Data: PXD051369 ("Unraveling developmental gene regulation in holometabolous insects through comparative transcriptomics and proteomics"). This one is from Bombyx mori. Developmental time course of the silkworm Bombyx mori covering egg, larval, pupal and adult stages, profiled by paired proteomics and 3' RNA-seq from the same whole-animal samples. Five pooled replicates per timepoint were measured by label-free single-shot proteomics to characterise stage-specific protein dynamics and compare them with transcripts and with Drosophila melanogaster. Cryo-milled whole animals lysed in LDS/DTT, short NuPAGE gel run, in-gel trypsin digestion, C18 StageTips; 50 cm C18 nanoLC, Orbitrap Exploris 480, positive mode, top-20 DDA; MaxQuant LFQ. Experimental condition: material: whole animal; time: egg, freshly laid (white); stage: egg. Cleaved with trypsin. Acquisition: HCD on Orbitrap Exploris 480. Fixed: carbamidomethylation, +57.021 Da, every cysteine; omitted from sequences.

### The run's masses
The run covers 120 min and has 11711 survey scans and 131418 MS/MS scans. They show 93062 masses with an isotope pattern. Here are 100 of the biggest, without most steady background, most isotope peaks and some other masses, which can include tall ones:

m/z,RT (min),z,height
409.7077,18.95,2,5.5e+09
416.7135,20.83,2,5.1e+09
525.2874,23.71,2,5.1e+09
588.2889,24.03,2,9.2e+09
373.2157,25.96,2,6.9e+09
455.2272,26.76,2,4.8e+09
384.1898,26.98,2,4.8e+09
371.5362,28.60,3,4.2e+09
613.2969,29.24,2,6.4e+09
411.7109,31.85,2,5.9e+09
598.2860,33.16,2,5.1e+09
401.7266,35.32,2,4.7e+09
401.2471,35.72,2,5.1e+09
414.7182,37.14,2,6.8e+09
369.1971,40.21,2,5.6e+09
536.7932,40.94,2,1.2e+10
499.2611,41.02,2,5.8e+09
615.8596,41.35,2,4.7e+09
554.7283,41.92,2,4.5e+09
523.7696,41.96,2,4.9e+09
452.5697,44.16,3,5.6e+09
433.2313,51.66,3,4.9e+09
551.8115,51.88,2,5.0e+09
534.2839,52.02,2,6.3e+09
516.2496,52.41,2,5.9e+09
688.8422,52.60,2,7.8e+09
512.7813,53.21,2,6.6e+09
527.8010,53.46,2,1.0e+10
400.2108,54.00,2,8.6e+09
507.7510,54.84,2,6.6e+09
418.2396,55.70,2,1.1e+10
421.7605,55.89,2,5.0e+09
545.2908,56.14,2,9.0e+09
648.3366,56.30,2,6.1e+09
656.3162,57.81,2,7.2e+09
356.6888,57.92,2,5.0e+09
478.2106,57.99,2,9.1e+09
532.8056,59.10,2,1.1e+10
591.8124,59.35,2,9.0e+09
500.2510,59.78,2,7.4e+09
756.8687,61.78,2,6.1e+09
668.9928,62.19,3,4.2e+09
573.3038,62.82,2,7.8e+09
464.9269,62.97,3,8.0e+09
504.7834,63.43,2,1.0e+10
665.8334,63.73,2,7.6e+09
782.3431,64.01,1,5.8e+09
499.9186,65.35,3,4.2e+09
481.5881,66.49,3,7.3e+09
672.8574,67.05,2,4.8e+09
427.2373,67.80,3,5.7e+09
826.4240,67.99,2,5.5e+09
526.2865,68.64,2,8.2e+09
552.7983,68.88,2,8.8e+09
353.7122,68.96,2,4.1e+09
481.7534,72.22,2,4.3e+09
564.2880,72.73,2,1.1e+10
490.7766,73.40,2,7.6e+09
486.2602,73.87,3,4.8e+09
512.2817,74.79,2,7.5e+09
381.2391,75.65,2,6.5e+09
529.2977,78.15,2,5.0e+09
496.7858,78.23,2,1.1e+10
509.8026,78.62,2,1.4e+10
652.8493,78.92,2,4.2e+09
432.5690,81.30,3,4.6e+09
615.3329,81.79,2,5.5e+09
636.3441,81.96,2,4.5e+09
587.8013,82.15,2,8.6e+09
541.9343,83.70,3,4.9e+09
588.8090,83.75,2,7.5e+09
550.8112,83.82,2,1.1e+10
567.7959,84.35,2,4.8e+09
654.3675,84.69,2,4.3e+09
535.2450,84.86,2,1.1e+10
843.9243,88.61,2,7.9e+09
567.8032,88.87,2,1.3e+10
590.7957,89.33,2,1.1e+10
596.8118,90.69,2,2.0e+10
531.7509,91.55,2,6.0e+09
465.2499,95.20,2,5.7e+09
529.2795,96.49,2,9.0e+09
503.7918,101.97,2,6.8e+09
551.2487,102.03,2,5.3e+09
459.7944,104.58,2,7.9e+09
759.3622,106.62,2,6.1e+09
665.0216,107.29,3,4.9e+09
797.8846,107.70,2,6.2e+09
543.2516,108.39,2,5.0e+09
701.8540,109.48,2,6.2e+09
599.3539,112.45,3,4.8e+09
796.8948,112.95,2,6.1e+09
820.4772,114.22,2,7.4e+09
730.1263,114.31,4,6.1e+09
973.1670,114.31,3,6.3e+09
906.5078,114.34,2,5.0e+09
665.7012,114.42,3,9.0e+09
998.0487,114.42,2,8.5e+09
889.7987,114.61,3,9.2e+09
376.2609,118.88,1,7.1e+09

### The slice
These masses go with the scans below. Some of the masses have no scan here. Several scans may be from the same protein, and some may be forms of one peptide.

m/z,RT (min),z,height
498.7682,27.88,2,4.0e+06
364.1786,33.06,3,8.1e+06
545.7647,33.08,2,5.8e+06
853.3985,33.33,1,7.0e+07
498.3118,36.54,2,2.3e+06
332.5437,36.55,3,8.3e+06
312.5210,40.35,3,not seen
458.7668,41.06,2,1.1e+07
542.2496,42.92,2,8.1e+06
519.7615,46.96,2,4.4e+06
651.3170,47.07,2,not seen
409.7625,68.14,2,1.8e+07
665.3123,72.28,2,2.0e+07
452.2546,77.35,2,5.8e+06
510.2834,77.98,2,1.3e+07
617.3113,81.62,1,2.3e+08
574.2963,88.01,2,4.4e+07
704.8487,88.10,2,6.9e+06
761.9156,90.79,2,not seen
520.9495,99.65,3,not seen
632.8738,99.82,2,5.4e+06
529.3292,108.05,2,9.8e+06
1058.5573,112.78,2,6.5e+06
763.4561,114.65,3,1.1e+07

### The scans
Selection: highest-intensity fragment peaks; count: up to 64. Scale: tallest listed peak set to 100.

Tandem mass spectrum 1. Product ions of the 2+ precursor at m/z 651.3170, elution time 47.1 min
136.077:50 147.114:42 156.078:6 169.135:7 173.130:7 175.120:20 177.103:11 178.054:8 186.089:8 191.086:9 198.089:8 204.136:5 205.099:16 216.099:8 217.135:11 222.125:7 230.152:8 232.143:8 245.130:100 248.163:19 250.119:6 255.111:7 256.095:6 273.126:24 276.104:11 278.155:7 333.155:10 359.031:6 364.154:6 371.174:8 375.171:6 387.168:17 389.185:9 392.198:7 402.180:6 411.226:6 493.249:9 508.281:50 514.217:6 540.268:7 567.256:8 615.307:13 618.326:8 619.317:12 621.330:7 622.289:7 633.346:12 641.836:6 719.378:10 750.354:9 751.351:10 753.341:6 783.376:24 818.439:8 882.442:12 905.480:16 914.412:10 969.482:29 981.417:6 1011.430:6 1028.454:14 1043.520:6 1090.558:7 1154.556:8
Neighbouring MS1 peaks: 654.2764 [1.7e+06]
Shortlist: {"FGQSVM[+15.9949]QPYTK": "99%"}
Protein: Exportin-2 (A0A8R2ANK0)
Peaks accounted for:
m/z 136.077: imm Y
m/z 147.114: y1
m/z 177.103: a2
m/z 205.099: b2
m/z 230.152: y2-18
m/z 248.163: y2
m/z 333.155: b3
m/z 375.171: VM[+15.9949]Q internal
m/z 389.185: QPY internal
m/z 402.180: b4-18
m/z 411.226: y3
m/z 508.281: y4
m/z 540.268: y9-18^2
m/z 618.326: y5-18
m/z 619.317: y5-17
m/z 719.378: y6-64
m/z 783.376: y6
m/z 882.442: y7
m/z 905.480: y8-64
m/z 969.482: y8
m/z 1090.558: y10-64
m/z 1154.556: y10

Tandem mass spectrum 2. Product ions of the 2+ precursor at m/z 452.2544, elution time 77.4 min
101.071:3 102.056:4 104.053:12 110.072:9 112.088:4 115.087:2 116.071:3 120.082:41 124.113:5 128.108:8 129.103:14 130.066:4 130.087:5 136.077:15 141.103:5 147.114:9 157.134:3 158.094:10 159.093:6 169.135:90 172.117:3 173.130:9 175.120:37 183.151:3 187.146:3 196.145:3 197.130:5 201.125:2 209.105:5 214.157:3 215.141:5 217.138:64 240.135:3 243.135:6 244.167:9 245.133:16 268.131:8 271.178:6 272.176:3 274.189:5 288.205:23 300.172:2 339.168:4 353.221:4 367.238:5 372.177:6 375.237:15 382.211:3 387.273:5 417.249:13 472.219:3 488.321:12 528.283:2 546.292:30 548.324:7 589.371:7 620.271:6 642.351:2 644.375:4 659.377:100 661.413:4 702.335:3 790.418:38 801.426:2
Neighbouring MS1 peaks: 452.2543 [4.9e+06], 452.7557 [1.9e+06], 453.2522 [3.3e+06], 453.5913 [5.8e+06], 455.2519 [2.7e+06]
Shortlist: {"LMLEELR": "99%"}
Protein: RNA-splicing ligase RtcB homolog (101739631, A0A8R2AGW5)
Peaks accounted for:
m/z 102.056: imm E
m/z 104.053: imm M
m/z 112.088: imm R-17
m/z 158.094: y1-17
m/z 175.120: y1
m/z 215.141: LE-28 internal
m/z 217.138: a2
m/z 243.135: LE internal
m/z 245.133: b2
m/z 271.178: y2-17
m/z 288.205: y2
m/z 372.177: LEE internal
m/z 417.249: y3
m/z 528.283: y4-18
m/z 546.292: y4
m/z 642.351: y5-17
m/z 659.377: y5
m/z 790.418: y6
Further peaks fit a co-eluting peptide: KFNDDFTLTVR/3 at m/z 452.57, with y2 274.189, y3 375.237, y4 488.321, y5 589.371, b5 620.271

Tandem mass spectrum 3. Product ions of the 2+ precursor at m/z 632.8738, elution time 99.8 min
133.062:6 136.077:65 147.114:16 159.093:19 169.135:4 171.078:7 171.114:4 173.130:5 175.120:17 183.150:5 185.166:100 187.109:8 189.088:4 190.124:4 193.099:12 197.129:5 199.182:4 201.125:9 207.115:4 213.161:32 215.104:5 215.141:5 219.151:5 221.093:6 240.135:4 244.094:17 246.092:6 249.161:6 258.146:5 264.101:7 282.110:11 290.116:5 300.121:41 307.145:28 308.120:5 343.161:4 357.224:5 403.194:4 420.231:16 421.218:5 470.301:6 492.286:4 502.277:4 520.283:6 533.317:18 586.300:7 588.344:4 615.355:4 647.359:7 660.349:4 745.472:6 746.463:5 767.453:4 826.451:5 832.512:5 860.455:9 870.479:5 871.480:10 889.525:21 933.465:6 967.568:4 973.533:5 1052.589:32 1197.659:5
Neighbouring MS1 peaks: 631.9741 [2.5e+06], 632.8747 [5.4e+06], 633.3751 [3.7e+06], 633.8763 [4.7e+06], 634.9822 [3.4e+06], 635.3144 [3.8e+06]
Shortlist: {"VIYGSLVLICK": "99%"}
Protein: Exportin-2 (A0A8R2ANK0)
Peaks accounted for:
m/z 136.077: imm Y
m/z 147.114: y1
m/z 173.130: SL-28 internal
m/z 185.166: a2
m/z 193.099: YG-28 internal
m/z 201.125: SL internal
m/z 213.161: b2
m/z 221.093: YG internal
m/z 240.135: GSL-18 internal
m/z 258.146: GSL internal
m/z 290.116: y2-17
m/z 307.145: y2
m/z 420.231: y3
m/z 492.286: a5
m/z 520.283: b5
m/z 533.317: y4
m/z 615.355: b6-18
m/z 745.472: y6
m/z 832.512: y7
m/z 889.525: y8
m/z 1052.589: y9

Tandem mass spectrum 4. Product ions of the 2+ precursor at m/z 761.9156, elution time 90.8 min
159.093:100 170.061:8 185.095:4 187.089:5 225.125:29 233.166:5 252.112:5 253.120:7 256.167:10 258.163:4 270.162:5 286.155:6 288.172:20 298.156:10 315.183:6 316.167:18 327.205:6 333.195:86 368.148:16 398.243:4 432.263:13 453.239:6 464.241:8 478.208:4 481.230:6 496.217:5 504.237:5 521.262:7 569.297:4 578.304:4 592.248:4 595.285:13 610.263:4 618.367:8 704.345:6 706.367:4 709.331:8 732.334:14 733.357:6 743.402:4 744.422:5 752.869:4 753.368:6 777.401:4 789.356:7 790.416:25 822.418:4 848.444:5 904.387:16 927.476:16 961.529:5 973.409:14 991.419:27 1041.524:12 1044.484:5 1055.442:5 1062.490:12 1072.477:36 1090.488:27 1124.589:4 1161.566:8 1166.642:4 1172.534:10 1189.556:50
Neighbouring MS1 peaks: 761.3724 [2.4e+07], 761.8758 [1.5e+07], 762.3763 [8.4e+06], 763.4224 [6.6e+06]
Shortlist: {"AALAAYLAAHNVHLS picked at isotope +1": "90%"}
Protein: Exportin-2 (A0A8R2ANK0)
Peaks accounted for:
m/z 256.167: b3
m/z 327.205: b4
m/z 398.243: b5
m/z 706.367: y6
m/z 777.401: y7
m/z 848.444: y8
m/z 961.529: y9
m/z 1124.589: y10
m/z 1166.642: b12

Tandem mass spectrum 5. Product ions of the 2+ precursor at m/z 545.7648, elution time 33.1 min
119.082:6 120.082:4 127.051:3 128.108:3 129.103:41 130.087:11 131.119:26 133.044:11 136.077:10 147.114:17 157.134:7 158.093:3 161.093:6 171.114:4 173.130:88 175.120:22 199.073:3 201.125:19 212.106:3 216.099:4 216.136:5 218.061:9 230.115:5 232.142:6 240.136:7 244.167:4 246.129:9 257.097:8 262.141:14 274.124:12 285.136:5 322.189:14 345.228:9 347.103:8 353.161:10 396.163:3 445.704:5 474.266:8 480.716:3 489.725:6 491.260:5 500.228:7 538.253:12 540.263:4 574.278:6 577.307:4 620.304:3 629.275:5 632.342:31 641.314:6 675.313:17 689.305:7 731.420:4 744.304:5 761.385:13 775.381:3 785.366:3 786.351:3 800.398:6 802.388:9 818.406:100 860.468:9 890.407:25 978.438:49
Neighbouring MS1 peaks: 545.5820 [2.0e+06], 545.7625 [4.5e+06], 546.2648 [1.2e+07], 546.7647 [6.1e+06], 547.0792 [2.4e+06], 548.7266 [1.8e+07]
Shortlist: {"SLSQHFEDK": "99%"}
Protein: Exportin-2 (A0A8R2ANK0)
Peaks accounted for:
m/z 120.082: imm F
m/z 129.103: y1-18
m/z 130.087: y1-17
m/z 147.114: y1
m/z 173.130: a2
m/z 201.125: b2
m/z 262.141: y2
m/z 353.161: SQH internal
m/z 445.704: y7^2
m/z 500.228: SQHF internal
m/z 538.253: y4
m/z 675.313: y5
m/z 785.366: y6-18
m/z 786.351: y6-17
m/z 890.407: y7
Further peaks fit a co-eluting peptide: ICGESAEAVR/2 at m/z 546.26, with y1 175.120, b2 274.124, y3 345.228, y6 632.342, y7 761.385, y8 818.406, y9 978.438

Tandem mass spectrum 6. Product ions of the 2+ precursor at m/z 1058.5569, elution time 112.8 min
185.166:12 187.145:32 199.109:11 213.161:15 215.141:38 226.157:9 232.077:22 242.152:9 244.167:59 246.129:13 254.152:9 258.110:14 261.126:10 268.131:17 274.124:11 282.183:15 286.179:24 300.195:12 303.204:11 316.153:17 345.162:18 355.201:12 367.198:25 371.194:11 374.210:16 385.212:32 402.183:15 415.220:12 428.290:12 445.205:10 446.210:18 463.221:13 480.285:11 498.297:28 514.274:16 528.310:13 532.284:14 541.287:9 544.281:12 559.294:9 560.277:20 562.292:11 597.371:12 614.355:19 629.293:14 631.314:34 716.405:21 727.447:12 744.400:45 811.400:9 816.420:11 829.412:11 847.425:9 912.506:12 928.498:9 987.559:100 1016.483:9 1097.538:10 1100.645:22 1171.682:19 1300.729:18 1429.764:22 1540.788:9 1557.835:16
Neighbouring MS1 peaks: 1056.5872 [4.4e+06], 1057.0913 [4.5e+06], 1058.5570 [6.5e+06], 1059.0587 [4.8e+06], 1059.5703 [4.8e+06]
Shortlist: {"TLACLQEEALPYLGEALPK": "99%"}
Protein: Exportin-2 (A0A8R2ANK0)
Peaks accounted for:
m/z 187.145: a2
m/z 215.141: b2
m/z 226.157: y2-18
m/z 244.167: y2
m/z 258.110: GEA internal
m/z 282.183: ALP internal
m/z 286.179: b3
m/z 345.162: LAC internal
m/z 371.194: LQE internal
m/z 374.210: LPY internal
m/z 402.183: CLQ internal
m/z 428.290: y4
m/z 446.210: b4
m/z 463.221: YLGE internal
m/z 541.287: b5-18
m/z 559.294: b5
m/z 560.277: PYLGE internal
m/z 614.355: y6
m/z 631.314: PYLGEA internal
m/z 727.447: y7
m/z 987.559: y9
m/z 1016.483: b9
m/z 1100.645: y10
m/z 1171.682: y11
m/z 1300.729: y12
m/z 1429.764: y13
m/z 1540.788: y14-17
m/z 1557.835: y14

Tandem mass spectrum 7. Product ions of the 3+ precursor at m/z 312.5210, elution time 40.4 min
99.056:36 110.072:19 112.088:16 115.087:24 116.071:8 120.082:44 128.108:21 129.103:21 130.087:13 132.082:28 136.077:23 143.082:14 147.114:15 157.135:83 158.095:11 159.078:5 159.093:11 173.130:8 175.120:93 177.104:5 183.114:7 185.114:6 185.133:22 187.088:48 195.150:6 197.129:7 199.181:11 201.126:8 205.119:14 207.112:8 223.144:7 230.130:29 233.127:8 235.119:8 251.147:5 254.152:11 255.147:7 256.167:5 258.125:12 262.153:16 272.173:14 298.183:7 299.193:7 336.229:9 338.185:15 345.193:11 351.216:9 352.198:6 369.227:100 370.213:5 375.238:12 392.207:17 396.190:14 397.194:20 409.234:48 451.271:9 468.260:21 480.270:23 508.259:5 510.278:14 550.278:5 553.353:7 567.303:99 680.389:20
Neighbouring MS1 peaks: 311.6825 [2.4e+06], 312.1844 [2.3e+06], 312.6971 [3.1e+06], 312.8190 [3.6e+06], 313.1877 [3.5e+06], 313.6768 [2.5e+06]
Shortlist: {"LAALSAPHR": "99%"}
Protein: Exportin-2 (A0A8R2ANK0)
Peaks accounted for:
m/z 110.072: imm H
m/z 112.088: imm R-17
m/z 157.135: a2
m/z 158.095: y1-17
m/z 175.120: y1
m/z 205.119: y3^2
m/z 251.147: y7^3
m/z 256.167: b3
m/z 392.207: y3-17
m/z 409.234: y3
m/z 480.270: y4
m/z 550.278: y5-17
m/z 567.303: y5
m/z 680.389: y6

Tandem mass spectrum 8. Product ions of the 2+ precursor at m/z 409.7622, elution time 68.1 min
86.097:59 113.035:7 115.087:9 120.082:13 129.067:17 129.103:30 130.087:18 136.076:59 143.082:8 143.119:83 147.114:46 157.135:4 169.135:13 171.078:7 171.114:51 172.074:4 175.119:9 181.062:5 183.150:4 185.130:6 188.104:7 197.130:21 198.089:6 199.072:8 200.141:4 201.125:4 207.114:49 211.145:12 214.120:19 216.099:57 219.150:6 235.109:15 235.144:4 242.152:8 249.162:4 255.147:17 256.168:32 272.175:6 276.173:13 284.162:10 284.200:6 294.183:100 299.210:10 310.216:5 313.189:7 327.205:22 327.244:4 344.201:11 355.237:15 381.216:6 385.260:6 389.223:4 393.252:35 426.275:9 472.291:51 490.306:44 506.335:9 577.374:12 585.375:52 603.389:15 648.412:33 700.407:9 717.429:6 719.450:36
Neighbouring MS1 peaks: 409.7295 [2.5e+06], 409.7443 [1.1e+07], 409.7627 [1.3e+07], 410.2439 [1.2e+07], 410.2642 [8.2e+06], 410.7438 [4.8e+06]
Shortlist: {"VAAAIVFK": "99%"}
Protein: Exportin-2 (A0A8R2ANK0)
Peaks accounted for:
m/z 86.097: imm L/I
m/z 115.087: AA-28 internal
m/z 120.082: imm F
m/z 129.103: y1-18
m/z 130.087: y1-17
m/z 143.082: AA internal
m/z 143.119: a2
m/z 147.114: y1
m/z 157.135: AI-28 internal
m/z 171.114: b2
m/z 185.130: AI internal
m/z 214.120: AAA internal
m/z 242.152: b3
m/z 256.168: AAI internal
m/z 276.173: y2-18
m/z 284.200: AIV internal
m/z 294.183: y2
m/z 313.189: b4
m/z 327.205: AAAI internal
m/z 355.237: AAIV internal
m/z 393.252: y3
m/z 426.275: b5
m/z 506.335: y4
m/z 577.374: y5
m/z 648.412: y6
m/z 719.450: y7

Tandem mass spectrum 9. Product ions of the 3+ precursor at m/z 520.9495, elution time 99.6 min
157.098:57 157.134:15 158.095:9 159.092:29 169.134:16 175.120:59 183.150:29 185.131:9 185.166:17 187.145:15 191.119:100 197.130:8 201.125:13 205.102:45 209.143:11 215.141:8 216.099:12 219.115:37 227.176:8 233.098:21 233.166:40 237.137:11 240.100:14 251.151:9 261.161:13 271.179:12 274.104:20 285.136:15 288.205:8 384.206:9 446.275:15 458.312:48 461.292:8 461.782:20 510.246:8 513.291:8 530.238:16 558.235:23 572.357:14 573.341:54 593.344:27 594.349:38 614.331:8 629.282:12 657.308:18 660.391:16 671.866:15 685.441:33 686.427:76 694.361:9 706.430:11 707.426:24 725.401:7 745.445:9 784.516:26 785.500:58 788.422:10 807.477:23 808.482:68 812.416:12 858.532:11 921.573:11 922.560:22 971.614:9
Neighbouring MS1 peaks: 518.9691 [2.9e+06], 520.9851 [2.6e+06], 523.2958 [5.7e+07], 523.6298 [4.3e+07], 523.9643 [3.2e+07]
Shortlist: {"FATGDFHVIN[+0.9840]GILR": "99%"}
Protein: Exportin-2 (A0A8R2ANK0)
Peaks accounted for:
m/z 158.095: y1-17
m/z 175.120: y1
m/z 191.119: a2
m/z 219.115: b2
m/z 271.179: y2-17
m/z 274.104: TGD internal
m/z 288.205: y2
m/z 384.206: FHV internal
m/z 458.312: y4
m/z 461.782: y8^2
m/z 573.341: y5
m/z 671.866: y12^2
m/z 686.427: y6
m/z 785.500: y7
m/z 922.560: y8

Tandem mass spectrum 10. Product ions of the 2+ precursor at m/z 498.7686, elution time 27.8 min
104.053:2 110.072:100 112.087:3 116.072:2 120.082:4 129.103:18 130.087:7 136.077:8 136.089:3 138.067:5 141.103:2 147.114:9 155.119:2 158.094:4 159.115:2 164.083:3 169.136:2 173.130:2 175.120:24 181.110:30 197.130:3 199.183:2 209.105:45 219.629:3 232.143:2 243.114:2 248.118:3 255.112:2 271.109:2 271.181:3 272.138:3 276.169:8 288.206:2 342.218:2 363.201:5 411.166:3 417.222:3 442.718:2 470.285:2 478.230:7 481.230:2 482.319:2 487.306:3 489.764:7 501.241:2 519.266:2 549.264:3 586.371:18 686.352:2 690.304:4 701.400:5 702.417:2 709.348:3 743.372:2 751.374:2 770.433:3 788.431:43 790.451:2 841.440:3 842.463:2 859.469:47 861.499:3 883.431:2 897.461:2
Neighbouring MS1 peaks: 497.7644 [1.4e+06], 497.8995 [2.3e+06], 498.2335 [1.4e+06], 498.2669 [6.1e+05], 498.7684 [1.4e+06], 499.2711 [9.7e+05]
Shortlist: {"HASDVQALR": "99%"}
Protein: Exportin-2 (A0A8R2ANK0)
Peaks accounted for:
m/z 110.072: imm H
m/z 112.087: imm R-17
m/z 158.094: y1-17
m/z 175.120: y1
m/z 181.110: a2
m/z 209.105: b2
m/z 271.181: y2-17
m/z 288.206: y2
m/z 342.218: y3-17
m/z 411.166: b4
m/z 487.306: y4
m/z 489.764: prec-18^2
m/z 586.371: y5
m/z 701.400: y6
m/z 788.431: y7
m/z 859.469: y8

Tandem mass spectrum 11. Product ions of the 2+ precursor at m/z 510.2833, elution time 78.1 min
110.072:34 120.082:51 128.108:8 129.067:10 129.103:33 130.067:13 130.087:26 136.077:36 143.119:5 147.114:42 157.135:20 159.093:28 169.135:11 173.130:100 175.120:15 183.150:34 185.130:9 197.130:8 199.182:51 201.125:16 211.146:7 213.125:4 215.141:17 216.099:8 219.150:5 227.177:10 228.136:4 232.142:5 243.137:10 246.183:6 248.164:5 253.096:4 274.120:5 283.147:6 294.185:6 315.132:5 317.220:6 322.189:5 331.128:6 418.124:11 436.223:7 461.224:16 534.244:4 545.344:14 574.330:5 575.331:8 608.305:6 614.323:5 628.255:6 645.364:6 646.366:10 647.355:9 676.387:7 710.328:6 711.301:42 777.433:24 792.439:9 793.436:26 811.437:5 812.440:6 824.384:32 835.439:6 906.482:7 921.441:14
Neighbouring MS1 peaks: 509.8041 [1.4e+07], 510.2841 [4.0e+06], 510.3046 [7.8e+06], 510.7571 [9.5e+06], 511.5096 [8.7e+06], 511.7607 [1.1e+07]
Shortlist: {"LETMGISIR": "90%"}
Protein: RNA-splicing ligase RtcB homolog (101739631, A0A8R2AGW5)
Peaks accounted for:
m/z 175.120: y1
m/z 215.141: a2
m/z 243.137: b2
m/z 545.344: y5
m/z 676.387: y6
m/z 777.433: y7
m/z 906.482: y8

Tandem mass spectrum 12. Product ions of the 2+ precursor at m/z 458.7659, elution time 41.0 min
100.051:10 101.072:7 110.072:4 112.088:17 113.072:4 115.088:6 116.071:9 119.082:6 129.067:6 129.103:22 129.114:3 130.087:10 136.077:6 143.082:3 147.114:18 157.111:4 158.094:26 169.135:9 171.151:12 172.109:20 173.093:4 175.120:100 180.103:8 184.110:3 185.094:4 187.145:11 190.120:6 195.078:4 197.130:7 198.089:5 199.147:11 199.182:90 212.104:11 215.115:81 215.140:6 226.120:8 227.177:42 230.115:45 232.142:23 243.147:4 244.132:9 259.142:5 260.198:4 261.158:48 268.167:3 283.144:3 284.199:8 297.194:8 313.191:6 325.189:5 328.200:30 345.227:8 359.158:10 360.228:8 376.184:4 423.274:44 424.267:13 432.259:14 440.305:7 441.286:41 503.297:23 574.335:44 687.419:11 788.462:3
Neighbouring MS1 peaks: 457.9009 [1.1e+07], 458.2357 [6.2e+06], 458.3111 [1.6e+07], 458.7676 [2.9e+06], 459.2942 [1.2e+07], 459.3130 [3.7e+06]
Shortlist: {"GATLAAGVTR": "99%"}
Protein: Exportin-2 (A0A8R2ANK0)
Peaks accounted for:
m/z 101.072: a2
m/z 112.088: imm R-17
m/z 129.067: b2
m/z 129.114: imm R
m/z 157.111: y1-18
m/z 158.094: y1-17
m/z 175.120: y1
m/z 212.104: b3-18
m/z 230.115: b3
m/z 243.147: y5-18^2
m/z 259.142: y2-17
m/z 313.191: LAAG internal
m/z 325.189: b4-18
m/z 432.259: y4
m/z 503.297: y5
m/z 574.335: y6
m/z 687.419: y7
m/z 788.462: y8

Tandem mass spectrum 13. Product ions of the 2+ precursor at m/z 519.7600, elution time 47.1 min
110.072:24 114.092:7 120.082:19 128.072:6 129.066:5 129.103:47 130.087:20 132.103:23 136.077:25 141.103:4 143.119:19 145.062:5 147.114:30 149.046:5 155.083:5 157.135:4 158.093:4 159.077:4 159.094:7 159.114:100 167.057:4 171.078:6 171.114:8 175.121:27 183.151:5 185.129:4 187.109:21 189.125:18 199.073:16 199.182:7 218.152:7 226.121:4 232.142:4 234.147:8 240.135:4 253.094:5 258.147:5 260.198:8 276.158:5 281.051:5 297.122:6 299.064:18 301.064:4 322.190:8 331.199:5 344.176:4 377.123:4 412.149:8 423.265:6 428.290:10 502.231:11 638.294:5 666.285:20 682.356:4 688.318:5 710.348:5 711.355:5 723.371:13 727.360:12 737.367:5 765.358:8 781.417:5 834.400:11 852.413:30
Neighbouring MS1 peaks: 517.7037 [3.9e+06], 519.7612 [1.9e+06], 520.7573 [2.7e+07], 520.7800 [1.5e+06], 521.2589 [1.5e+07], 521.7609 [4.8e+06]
Shortlist: {"SVEGQDYLK": "98%"}
Protein: RNA-splicing ligase RtcB homolog (101739631, A0A8R2AGW5)
Peaks accounted for:
m/z 129.103: y1-18
m/z 130.087: y1-17
m/z 136.077: imm Y
m/z 147.114: y1
m/z 159.114: a2
m/z 187.109: b2
m/z 260.198: y2
m/z 423.265: y3
m/z 723.371: y6
m/z 834.400: y7-18
m/z 852.413: y7

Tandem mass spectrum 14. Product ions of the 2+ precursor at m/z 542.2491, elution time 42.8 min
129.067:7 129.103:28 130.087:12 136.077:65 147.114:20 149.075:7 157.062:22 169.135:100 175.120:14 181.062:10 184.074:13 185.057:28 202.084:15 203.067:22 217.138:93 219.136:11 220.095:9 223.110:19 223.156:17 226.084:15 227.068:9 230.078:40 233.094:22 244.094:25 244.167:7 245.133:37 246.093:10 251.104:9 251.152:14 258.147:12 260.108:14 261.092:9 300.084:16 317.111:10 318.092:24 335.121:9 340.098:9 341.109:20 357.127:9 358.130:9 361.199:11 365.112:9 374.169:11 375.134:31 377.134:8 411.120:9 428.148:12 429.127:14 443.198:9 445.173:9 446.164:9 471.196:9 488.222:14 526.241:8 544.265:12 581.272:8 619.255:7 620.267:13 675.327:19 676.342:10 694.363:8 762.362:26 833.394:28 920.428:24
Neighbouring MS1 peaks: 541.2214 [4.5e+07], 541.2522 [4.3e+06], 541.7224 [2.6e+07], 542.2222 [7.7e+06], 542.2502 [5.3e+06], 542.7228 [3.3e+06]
Shortlist: {"YSASGGAEWR": "99%"}
Protein: Exportin-2 (A0A8R2ANK0)
Peaks accounted for:
m/z 136.077: imm Y
m/z 175.120: y1
m/z 184.074: SGG-18 internal
m/z 202.084: SGG internal
m/z 223.110: a2
m/z 233.094: b2-18
m/z 251.104: b2
m/z 361.199: y2
m/z 675.327: y6
m/z 762.362: y7
m/z 833.394: y8
m/z 920.428: y9

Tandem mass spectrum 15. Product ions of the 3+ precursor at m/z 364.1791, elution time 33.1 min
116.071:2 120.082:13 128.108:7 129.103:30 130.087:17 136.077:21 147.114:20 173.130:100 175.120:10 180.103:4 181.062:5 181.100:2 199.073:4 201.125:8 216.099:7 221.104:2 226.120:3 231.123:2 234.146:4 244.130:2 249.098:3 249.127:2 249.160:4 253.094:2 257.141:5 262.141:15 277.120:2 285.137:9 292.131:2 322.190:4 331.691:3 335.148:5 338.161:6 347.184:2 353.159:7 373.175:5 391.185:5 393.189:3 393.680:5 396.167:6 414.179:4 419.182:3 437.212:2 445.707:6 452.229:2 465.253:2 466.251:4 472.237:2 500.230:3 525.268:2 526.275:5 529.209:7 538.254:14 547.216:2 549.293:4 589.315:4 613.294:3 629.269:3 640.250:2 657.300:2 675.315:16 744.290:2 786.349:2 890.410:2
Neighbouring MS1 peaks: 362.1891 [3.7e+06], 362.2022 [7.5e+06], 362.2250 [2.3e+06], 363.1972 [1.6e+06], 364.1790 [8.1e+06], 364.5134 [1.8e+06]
The same neutral mass as scan 5, in a different charge state and at about the same time. The peaks in common include scan 5's b2, y1, y2, y4, y5, y7 and y7^2.
Shortlist: {"SLSQHFEDK": "99%"}
Protein: Exportin-2 (A0A8R2ANK0)
Peaks accounted for:
m/z 120.082: imm F
m/z 129.103: y1-18
m/z 130.087: y1-17
m/z 147.114: y1
m/z 173.130: a2
m/z 201.125: b2
m/z 216.099: SQ internal
m/z 244.130: y2-18
m/z 249.127: FE-28 internal
m/z 257.141: HF-28 internal
m/z 262.141: y2
m/z 277.120: FE internal
m/z 285.137: HF internal
m/z 335.148: SQH-18 internal
m/z 338.161: y5^2
m/z 353.159: SQH internal
m/z 373.175: y3-18
m/z 391.185: y3
m/z 393.189: y6-18^2
m/z 393.680: y6-17^2
m/z 396.167: HFE-18 internal
m/z 414.179: HFE internal
m/z 445.707: y7^2
m/z 500.230: SQHF internal
m/z 529.209: HFED internal
m/z 538.254: y4
m/z 657.300: y5-18
m/z 675.315: y5
m/z 786.349: y6-17
m/z 890.410: y7

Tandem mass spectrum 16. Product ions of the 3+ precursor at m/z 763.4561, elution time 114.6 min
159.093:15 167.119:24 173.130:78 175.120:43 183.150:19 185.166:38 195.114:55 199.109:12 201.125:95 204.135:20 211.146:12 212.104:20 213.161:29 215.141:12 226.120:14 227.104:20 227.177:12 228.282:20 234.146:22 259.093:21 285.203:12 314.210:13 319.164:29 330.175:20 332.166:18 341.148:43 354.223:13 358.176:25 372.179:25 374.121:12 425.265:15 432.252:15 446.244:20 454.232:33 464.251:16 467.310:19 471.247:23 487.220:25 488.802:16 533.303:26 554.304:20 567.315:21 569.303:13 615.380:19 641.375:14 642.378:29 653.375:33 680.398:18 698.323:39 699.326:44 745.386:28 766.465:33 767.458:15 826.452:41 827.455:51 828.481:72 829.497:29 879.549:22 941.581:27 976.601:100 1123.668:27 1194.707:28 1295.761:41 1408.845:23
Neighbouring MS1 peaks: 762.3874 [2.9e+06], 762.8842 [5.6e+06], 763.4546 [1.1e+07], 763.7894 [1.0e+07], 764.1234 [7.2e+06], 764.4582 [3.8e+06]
Shortlist: {"SLLPNELLLTAFPLLVEHIR": "99%"}
Protein: Exportin-2 (A0A8R2ANK0)
Peaks accounted for:
m/z 173.130: a2
m/z 175.120: y1
m/z 201.125: b2
m/z 314.210: b3
m/z 341.148: PNE internal
m/z 425.265: y3
m/z 454.232: LPNE internal
m/z 488.802: y8^2
m/z 554.304: y4
m/z 567.315: PNELL internal
m/z 653.375: y5
m/z 680.398: PNELLL internal
m/z 766.465: y6
m/z 879.549: y7
m/z 976.601: y8
m/z 1123.668: y9
m/z 1194.707: y10
m/z 1295.761: y11
m/z 1408.845: y12

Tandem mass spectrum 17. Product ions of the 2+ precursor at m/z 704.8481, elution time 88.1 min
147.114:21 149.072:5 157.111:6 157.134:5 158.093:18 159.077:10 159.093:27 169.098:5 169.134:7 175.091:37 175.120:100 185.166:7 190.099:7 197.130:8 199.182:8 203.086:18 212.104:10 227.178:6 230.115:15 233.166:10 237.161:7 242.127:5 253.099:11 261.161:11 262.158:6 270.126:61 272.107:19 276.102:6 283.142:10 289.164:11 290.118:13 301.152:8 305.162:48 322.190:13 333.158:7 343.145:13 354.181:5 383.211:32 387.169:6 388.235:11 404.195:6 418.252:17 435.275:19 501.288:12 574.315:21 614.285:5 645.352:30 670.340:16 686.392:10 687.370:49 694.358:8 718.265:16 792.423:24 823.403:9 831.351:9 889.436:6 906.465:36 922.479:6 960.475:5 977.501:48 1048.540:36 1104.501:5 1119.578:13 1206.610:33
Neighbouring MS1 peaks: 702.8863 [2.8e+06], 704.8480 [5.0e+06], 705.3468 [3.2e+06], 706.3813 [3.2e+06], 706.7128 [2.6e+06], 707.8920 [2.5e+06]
Shortlist: {"AMSAAANFAWVNR": "99%"}
Protein: RNA-splicing ligase RtcB homolog (101739631, A0A8R2AGW5)
Peaks accounted for:
m/z 157.111: y1-18
m/z 158.093: y1-17
m/z 159.077: SA internal
m/z 159.093: imm W
m/z 175.091: a2
m/z 175.120: y1
m/z 203.086: b2
m/z 212.104: SAA-18 internal
m/z 230.115: SAA internal
m/z 272.107: b3-18
m/z 289.164: y2
m/z 290.118: b3
m/z 301.152: SAAA internal
m/z 333.158: ANF internal
m/z 343.145: b4-18
m/z 388.235: y3
m/z 404.195: AANF internal
m/z 574.315: y4
m/z 645.352: y5
m/z 792.423: y6
m/z 889.436: y7-17
m/z 906.465: y7
m/z 960.475: y8-17
m/z 977.501: y8
m/z 1048.540: y9
m/z 1119.578: y10
m/z 1206.610: y11

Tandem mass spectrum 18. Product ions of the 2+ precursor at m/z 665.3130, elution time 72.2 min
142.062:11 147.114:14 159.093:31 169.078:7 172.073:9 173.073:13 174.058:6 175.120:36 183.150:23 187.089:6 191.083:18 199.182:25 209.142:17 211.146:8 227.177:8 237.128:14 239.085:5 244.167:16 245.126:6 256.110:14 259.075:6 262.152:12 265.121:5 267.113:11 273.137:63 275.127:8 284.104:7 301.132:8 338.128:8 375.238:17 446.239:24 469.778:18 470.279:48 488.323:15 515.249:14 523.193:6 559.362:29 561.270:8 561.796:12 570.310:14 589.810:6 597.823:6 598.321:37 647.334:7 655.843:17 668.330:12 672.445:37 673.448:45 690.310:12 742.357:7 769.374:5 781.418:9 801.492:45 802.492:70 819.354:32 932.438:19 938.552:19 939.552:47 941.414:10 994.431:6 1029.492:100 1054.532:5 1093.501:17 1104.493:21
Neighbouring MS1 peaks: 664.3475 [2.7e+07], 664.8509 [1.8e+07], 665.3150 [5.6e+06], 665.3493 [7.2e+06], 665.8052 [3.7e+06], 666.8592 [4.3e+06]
Shortlist: {"NWPIEEDGVDR": "99%"}
Protein: Exportin-2 (A0A8R2ANK0)
Peaks accounted for:
m/z 159.093: imm W
m/z 175.120: y1
m/z 273.137: a2
m/z 284.104: b2-17
m/z 301.132: b2
m/z 446.239: y4
m/z 515.249: y9^2
m/z 561.270: y5
m/z 690.310: y6
m/z 819.354: y7
m/z 932.438: y8
m/z 941.414: b8
m/z 1029.492: y9

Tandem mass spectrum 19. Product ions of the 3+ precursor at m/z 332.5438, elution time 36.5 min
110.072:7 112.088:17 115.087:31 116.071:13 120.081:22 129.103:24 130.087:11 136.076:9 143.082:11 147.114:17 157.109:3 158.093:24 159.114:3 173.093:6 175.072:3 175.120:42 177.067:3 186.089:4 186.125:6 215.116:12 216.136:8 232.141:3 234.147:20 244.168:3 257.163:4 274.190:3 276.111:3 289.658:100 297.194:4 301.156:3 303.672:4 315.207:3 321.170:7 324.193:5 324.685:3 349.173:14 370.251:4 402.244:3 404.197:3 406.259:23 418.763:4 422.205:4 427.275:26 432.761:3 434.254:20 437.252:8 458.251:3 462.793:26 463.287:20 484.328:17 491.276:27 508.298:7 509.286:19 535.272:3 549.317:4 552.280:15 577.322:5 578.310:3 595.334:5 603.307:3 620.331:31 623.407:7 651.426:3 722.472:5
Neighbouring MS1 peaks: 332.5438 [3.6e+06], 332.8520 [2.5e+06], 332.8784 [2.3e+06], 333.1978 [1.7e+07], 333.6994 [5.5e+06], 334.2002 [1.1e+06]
Shortlist: {"AANVRPLVR": "95%"}
Protein: Exportin-2 (A0A8R2ANK0)
Peaks accounted for:
m/z 112.088: imm R-17
m/z 115.087: a2
m/z 143.082: b2
m/z 157.109: y1-18
m/z 158.093: y1-17
m/z 175.120: y1
m/z 257.163: y2-17
m/z 274.190: y2
m/z 370.251: y6^2
m/z 418.763: y7-17^2
m/z 427.275: y7^2
m/z 462.793: y8^2
m/z 484.328: y4
m/z 623.407: y5-17
m/z 722.472: y6-17

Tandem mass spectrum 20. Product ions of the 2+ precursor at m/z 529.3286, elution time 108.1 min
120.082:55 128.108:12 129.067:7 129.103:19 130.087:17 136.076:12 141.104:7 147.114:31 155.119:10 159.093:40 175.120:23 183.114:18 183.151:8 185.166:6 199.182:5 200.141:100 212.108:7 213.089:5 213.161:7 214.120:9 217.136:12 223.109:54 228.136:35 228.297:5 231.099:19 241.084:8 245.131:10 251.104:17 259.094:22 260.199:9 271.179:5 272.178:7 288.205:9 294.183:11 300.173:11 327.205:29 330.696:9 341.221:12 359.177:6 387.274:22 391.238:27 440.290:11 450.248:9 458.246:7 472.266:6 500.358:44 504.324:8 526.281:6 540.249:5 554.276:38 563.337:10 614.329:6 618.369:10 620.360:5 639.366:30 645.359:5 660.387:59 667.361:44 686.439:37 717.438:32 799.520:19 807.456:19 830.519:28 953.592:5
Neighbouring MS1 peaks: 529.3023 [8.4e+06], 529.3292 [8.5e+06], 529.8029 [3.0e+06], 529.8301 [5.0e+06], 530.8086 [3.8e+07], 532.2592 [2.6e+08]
Shortlist: {"NLIVNLMLK": "99%"}
Protein: Exportin-2 (A0A8R2ANK0)
Peaks accounted for:
m/z 129.103: y1-18
m/z 130.087: y1-17
m/z 147.114: y1
m/z 200.141: a2
m/z 228.136: b2
m/z 260.199: y2
m/z 327.205: IVN internal
m/z 341.221: b3
m/z 359.177: NLM internal
m/z 391.238: y3
m/z 440.290: b4
m/z 458.246: VNLM internal
m/z 472.266: NLML internal
m/z 504.324: y4
m/z 618.369: y5
m/z 717.438: y6
m/z 830.519: y7
Further peaks fit a co-eluting peptide: SYFPIQFR/2 at m/z 529.28, with y1 175.120, b2 251.104, y3 450.248, y4 563.337, y5 660.387, y6 807.456

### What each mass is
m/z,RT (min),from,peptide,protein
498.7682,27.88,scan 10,HASDVQALR,Exportin-2 (A0A8R2ANK0)
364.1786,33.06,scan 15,SLSQHFEDK,Exportin-2 (A0A8R2ANK0)
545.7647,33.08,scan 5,SLSQHFEDK,Exportin-2 (A0A8R2ANK0)
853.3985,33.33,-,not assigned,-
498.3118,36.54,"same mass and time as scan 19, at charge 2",AANVRPLVR,Exportin-2 (A0A8R2ANK0)
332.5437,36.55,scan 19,AANVRPLVR,Exportin-2 (A0A8R2ANK0)
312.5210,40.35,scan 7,LAALSAPHR,Exportin-2 (A0A8R2ANK0)
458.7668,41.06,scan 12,GATLAAGVTR,Exportin-2 (A0A8R2ANK0)
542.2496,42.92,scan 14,YSASGGAEWR,Exportin-2 (A0A8R2ANK0)
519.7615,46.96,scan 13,SVEGQDYLK,RNA-splicing ligase RtcB homolog (A0A8R2AGW5)
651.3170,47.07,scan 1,FGQSVM[+15.9949]QPYTK,Exportin-2 (A0A8R2ANK0)
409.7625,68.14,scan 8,VAAAIVFK,Exportin-2 (A0A8R2ANK0)
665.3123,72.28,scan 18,NWPIEEDGVDR,Exportin-2 (A0A8R2ANK0)
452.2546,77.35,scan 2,LMLEELR,RNA-splicing ligase RtcB homolog (A0A8R2AGW5)
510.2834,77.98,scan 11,LETMGISIR,RNA-splicing ligase RtcB homolog (A0A8R2AGW5)
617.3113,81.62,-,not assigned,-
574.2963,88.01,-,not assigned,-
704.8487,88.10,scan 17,AMSAAANFAWVNR,RNA-splicing ligase RtcB homolog (A0A8R2AGW5)
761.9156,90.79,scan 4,AALAAYLAAHNVHLS picked at isotope +1,Exportin-2 (A0A8R2ANK0)
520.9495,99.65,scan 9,FATGDFHVIN[+0.9840]GILR,Exportin-2 (A0A8R2ANK0)
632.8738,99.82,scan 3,VIYGSLVLICK,Exportin-2 (A0A8R2ANK0)
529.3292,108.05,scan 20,NLIVNLMLK,Exportin-2 (A0A8R2ANK0)
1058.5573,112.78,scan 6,TLACLQEEALPYLGEALPK,Exportin-2 (A0A8R2ANK0)
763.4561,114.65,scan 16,SLLPNELLLTAFPLLVEHIR,Exportin-2 (A0A8R2ANK0)

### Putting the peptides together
- Scans 1, 3, 4, 5, 6, 7, 8, 9, 10, 12, 14, 15, 16, 18, 19 and 20: 15 peptides of Exportin-2 (A0A8R2ANK0). These scans cover residues 61-68, 74-84, 95-103, 139-152, 199-218, 393-401, 417-426, 442-451, 494-513, 575-593, 697-705, 755-765 and 943-966 of its 966 residues.
- Scans 2, 11, 13 and 17: 4 peptides of RNA-splicing ligase RtcB homolog (101739631, A0A8R2AGW5). These scans cover residues 46-52, 301-322 and 453-461 of its 506 residues.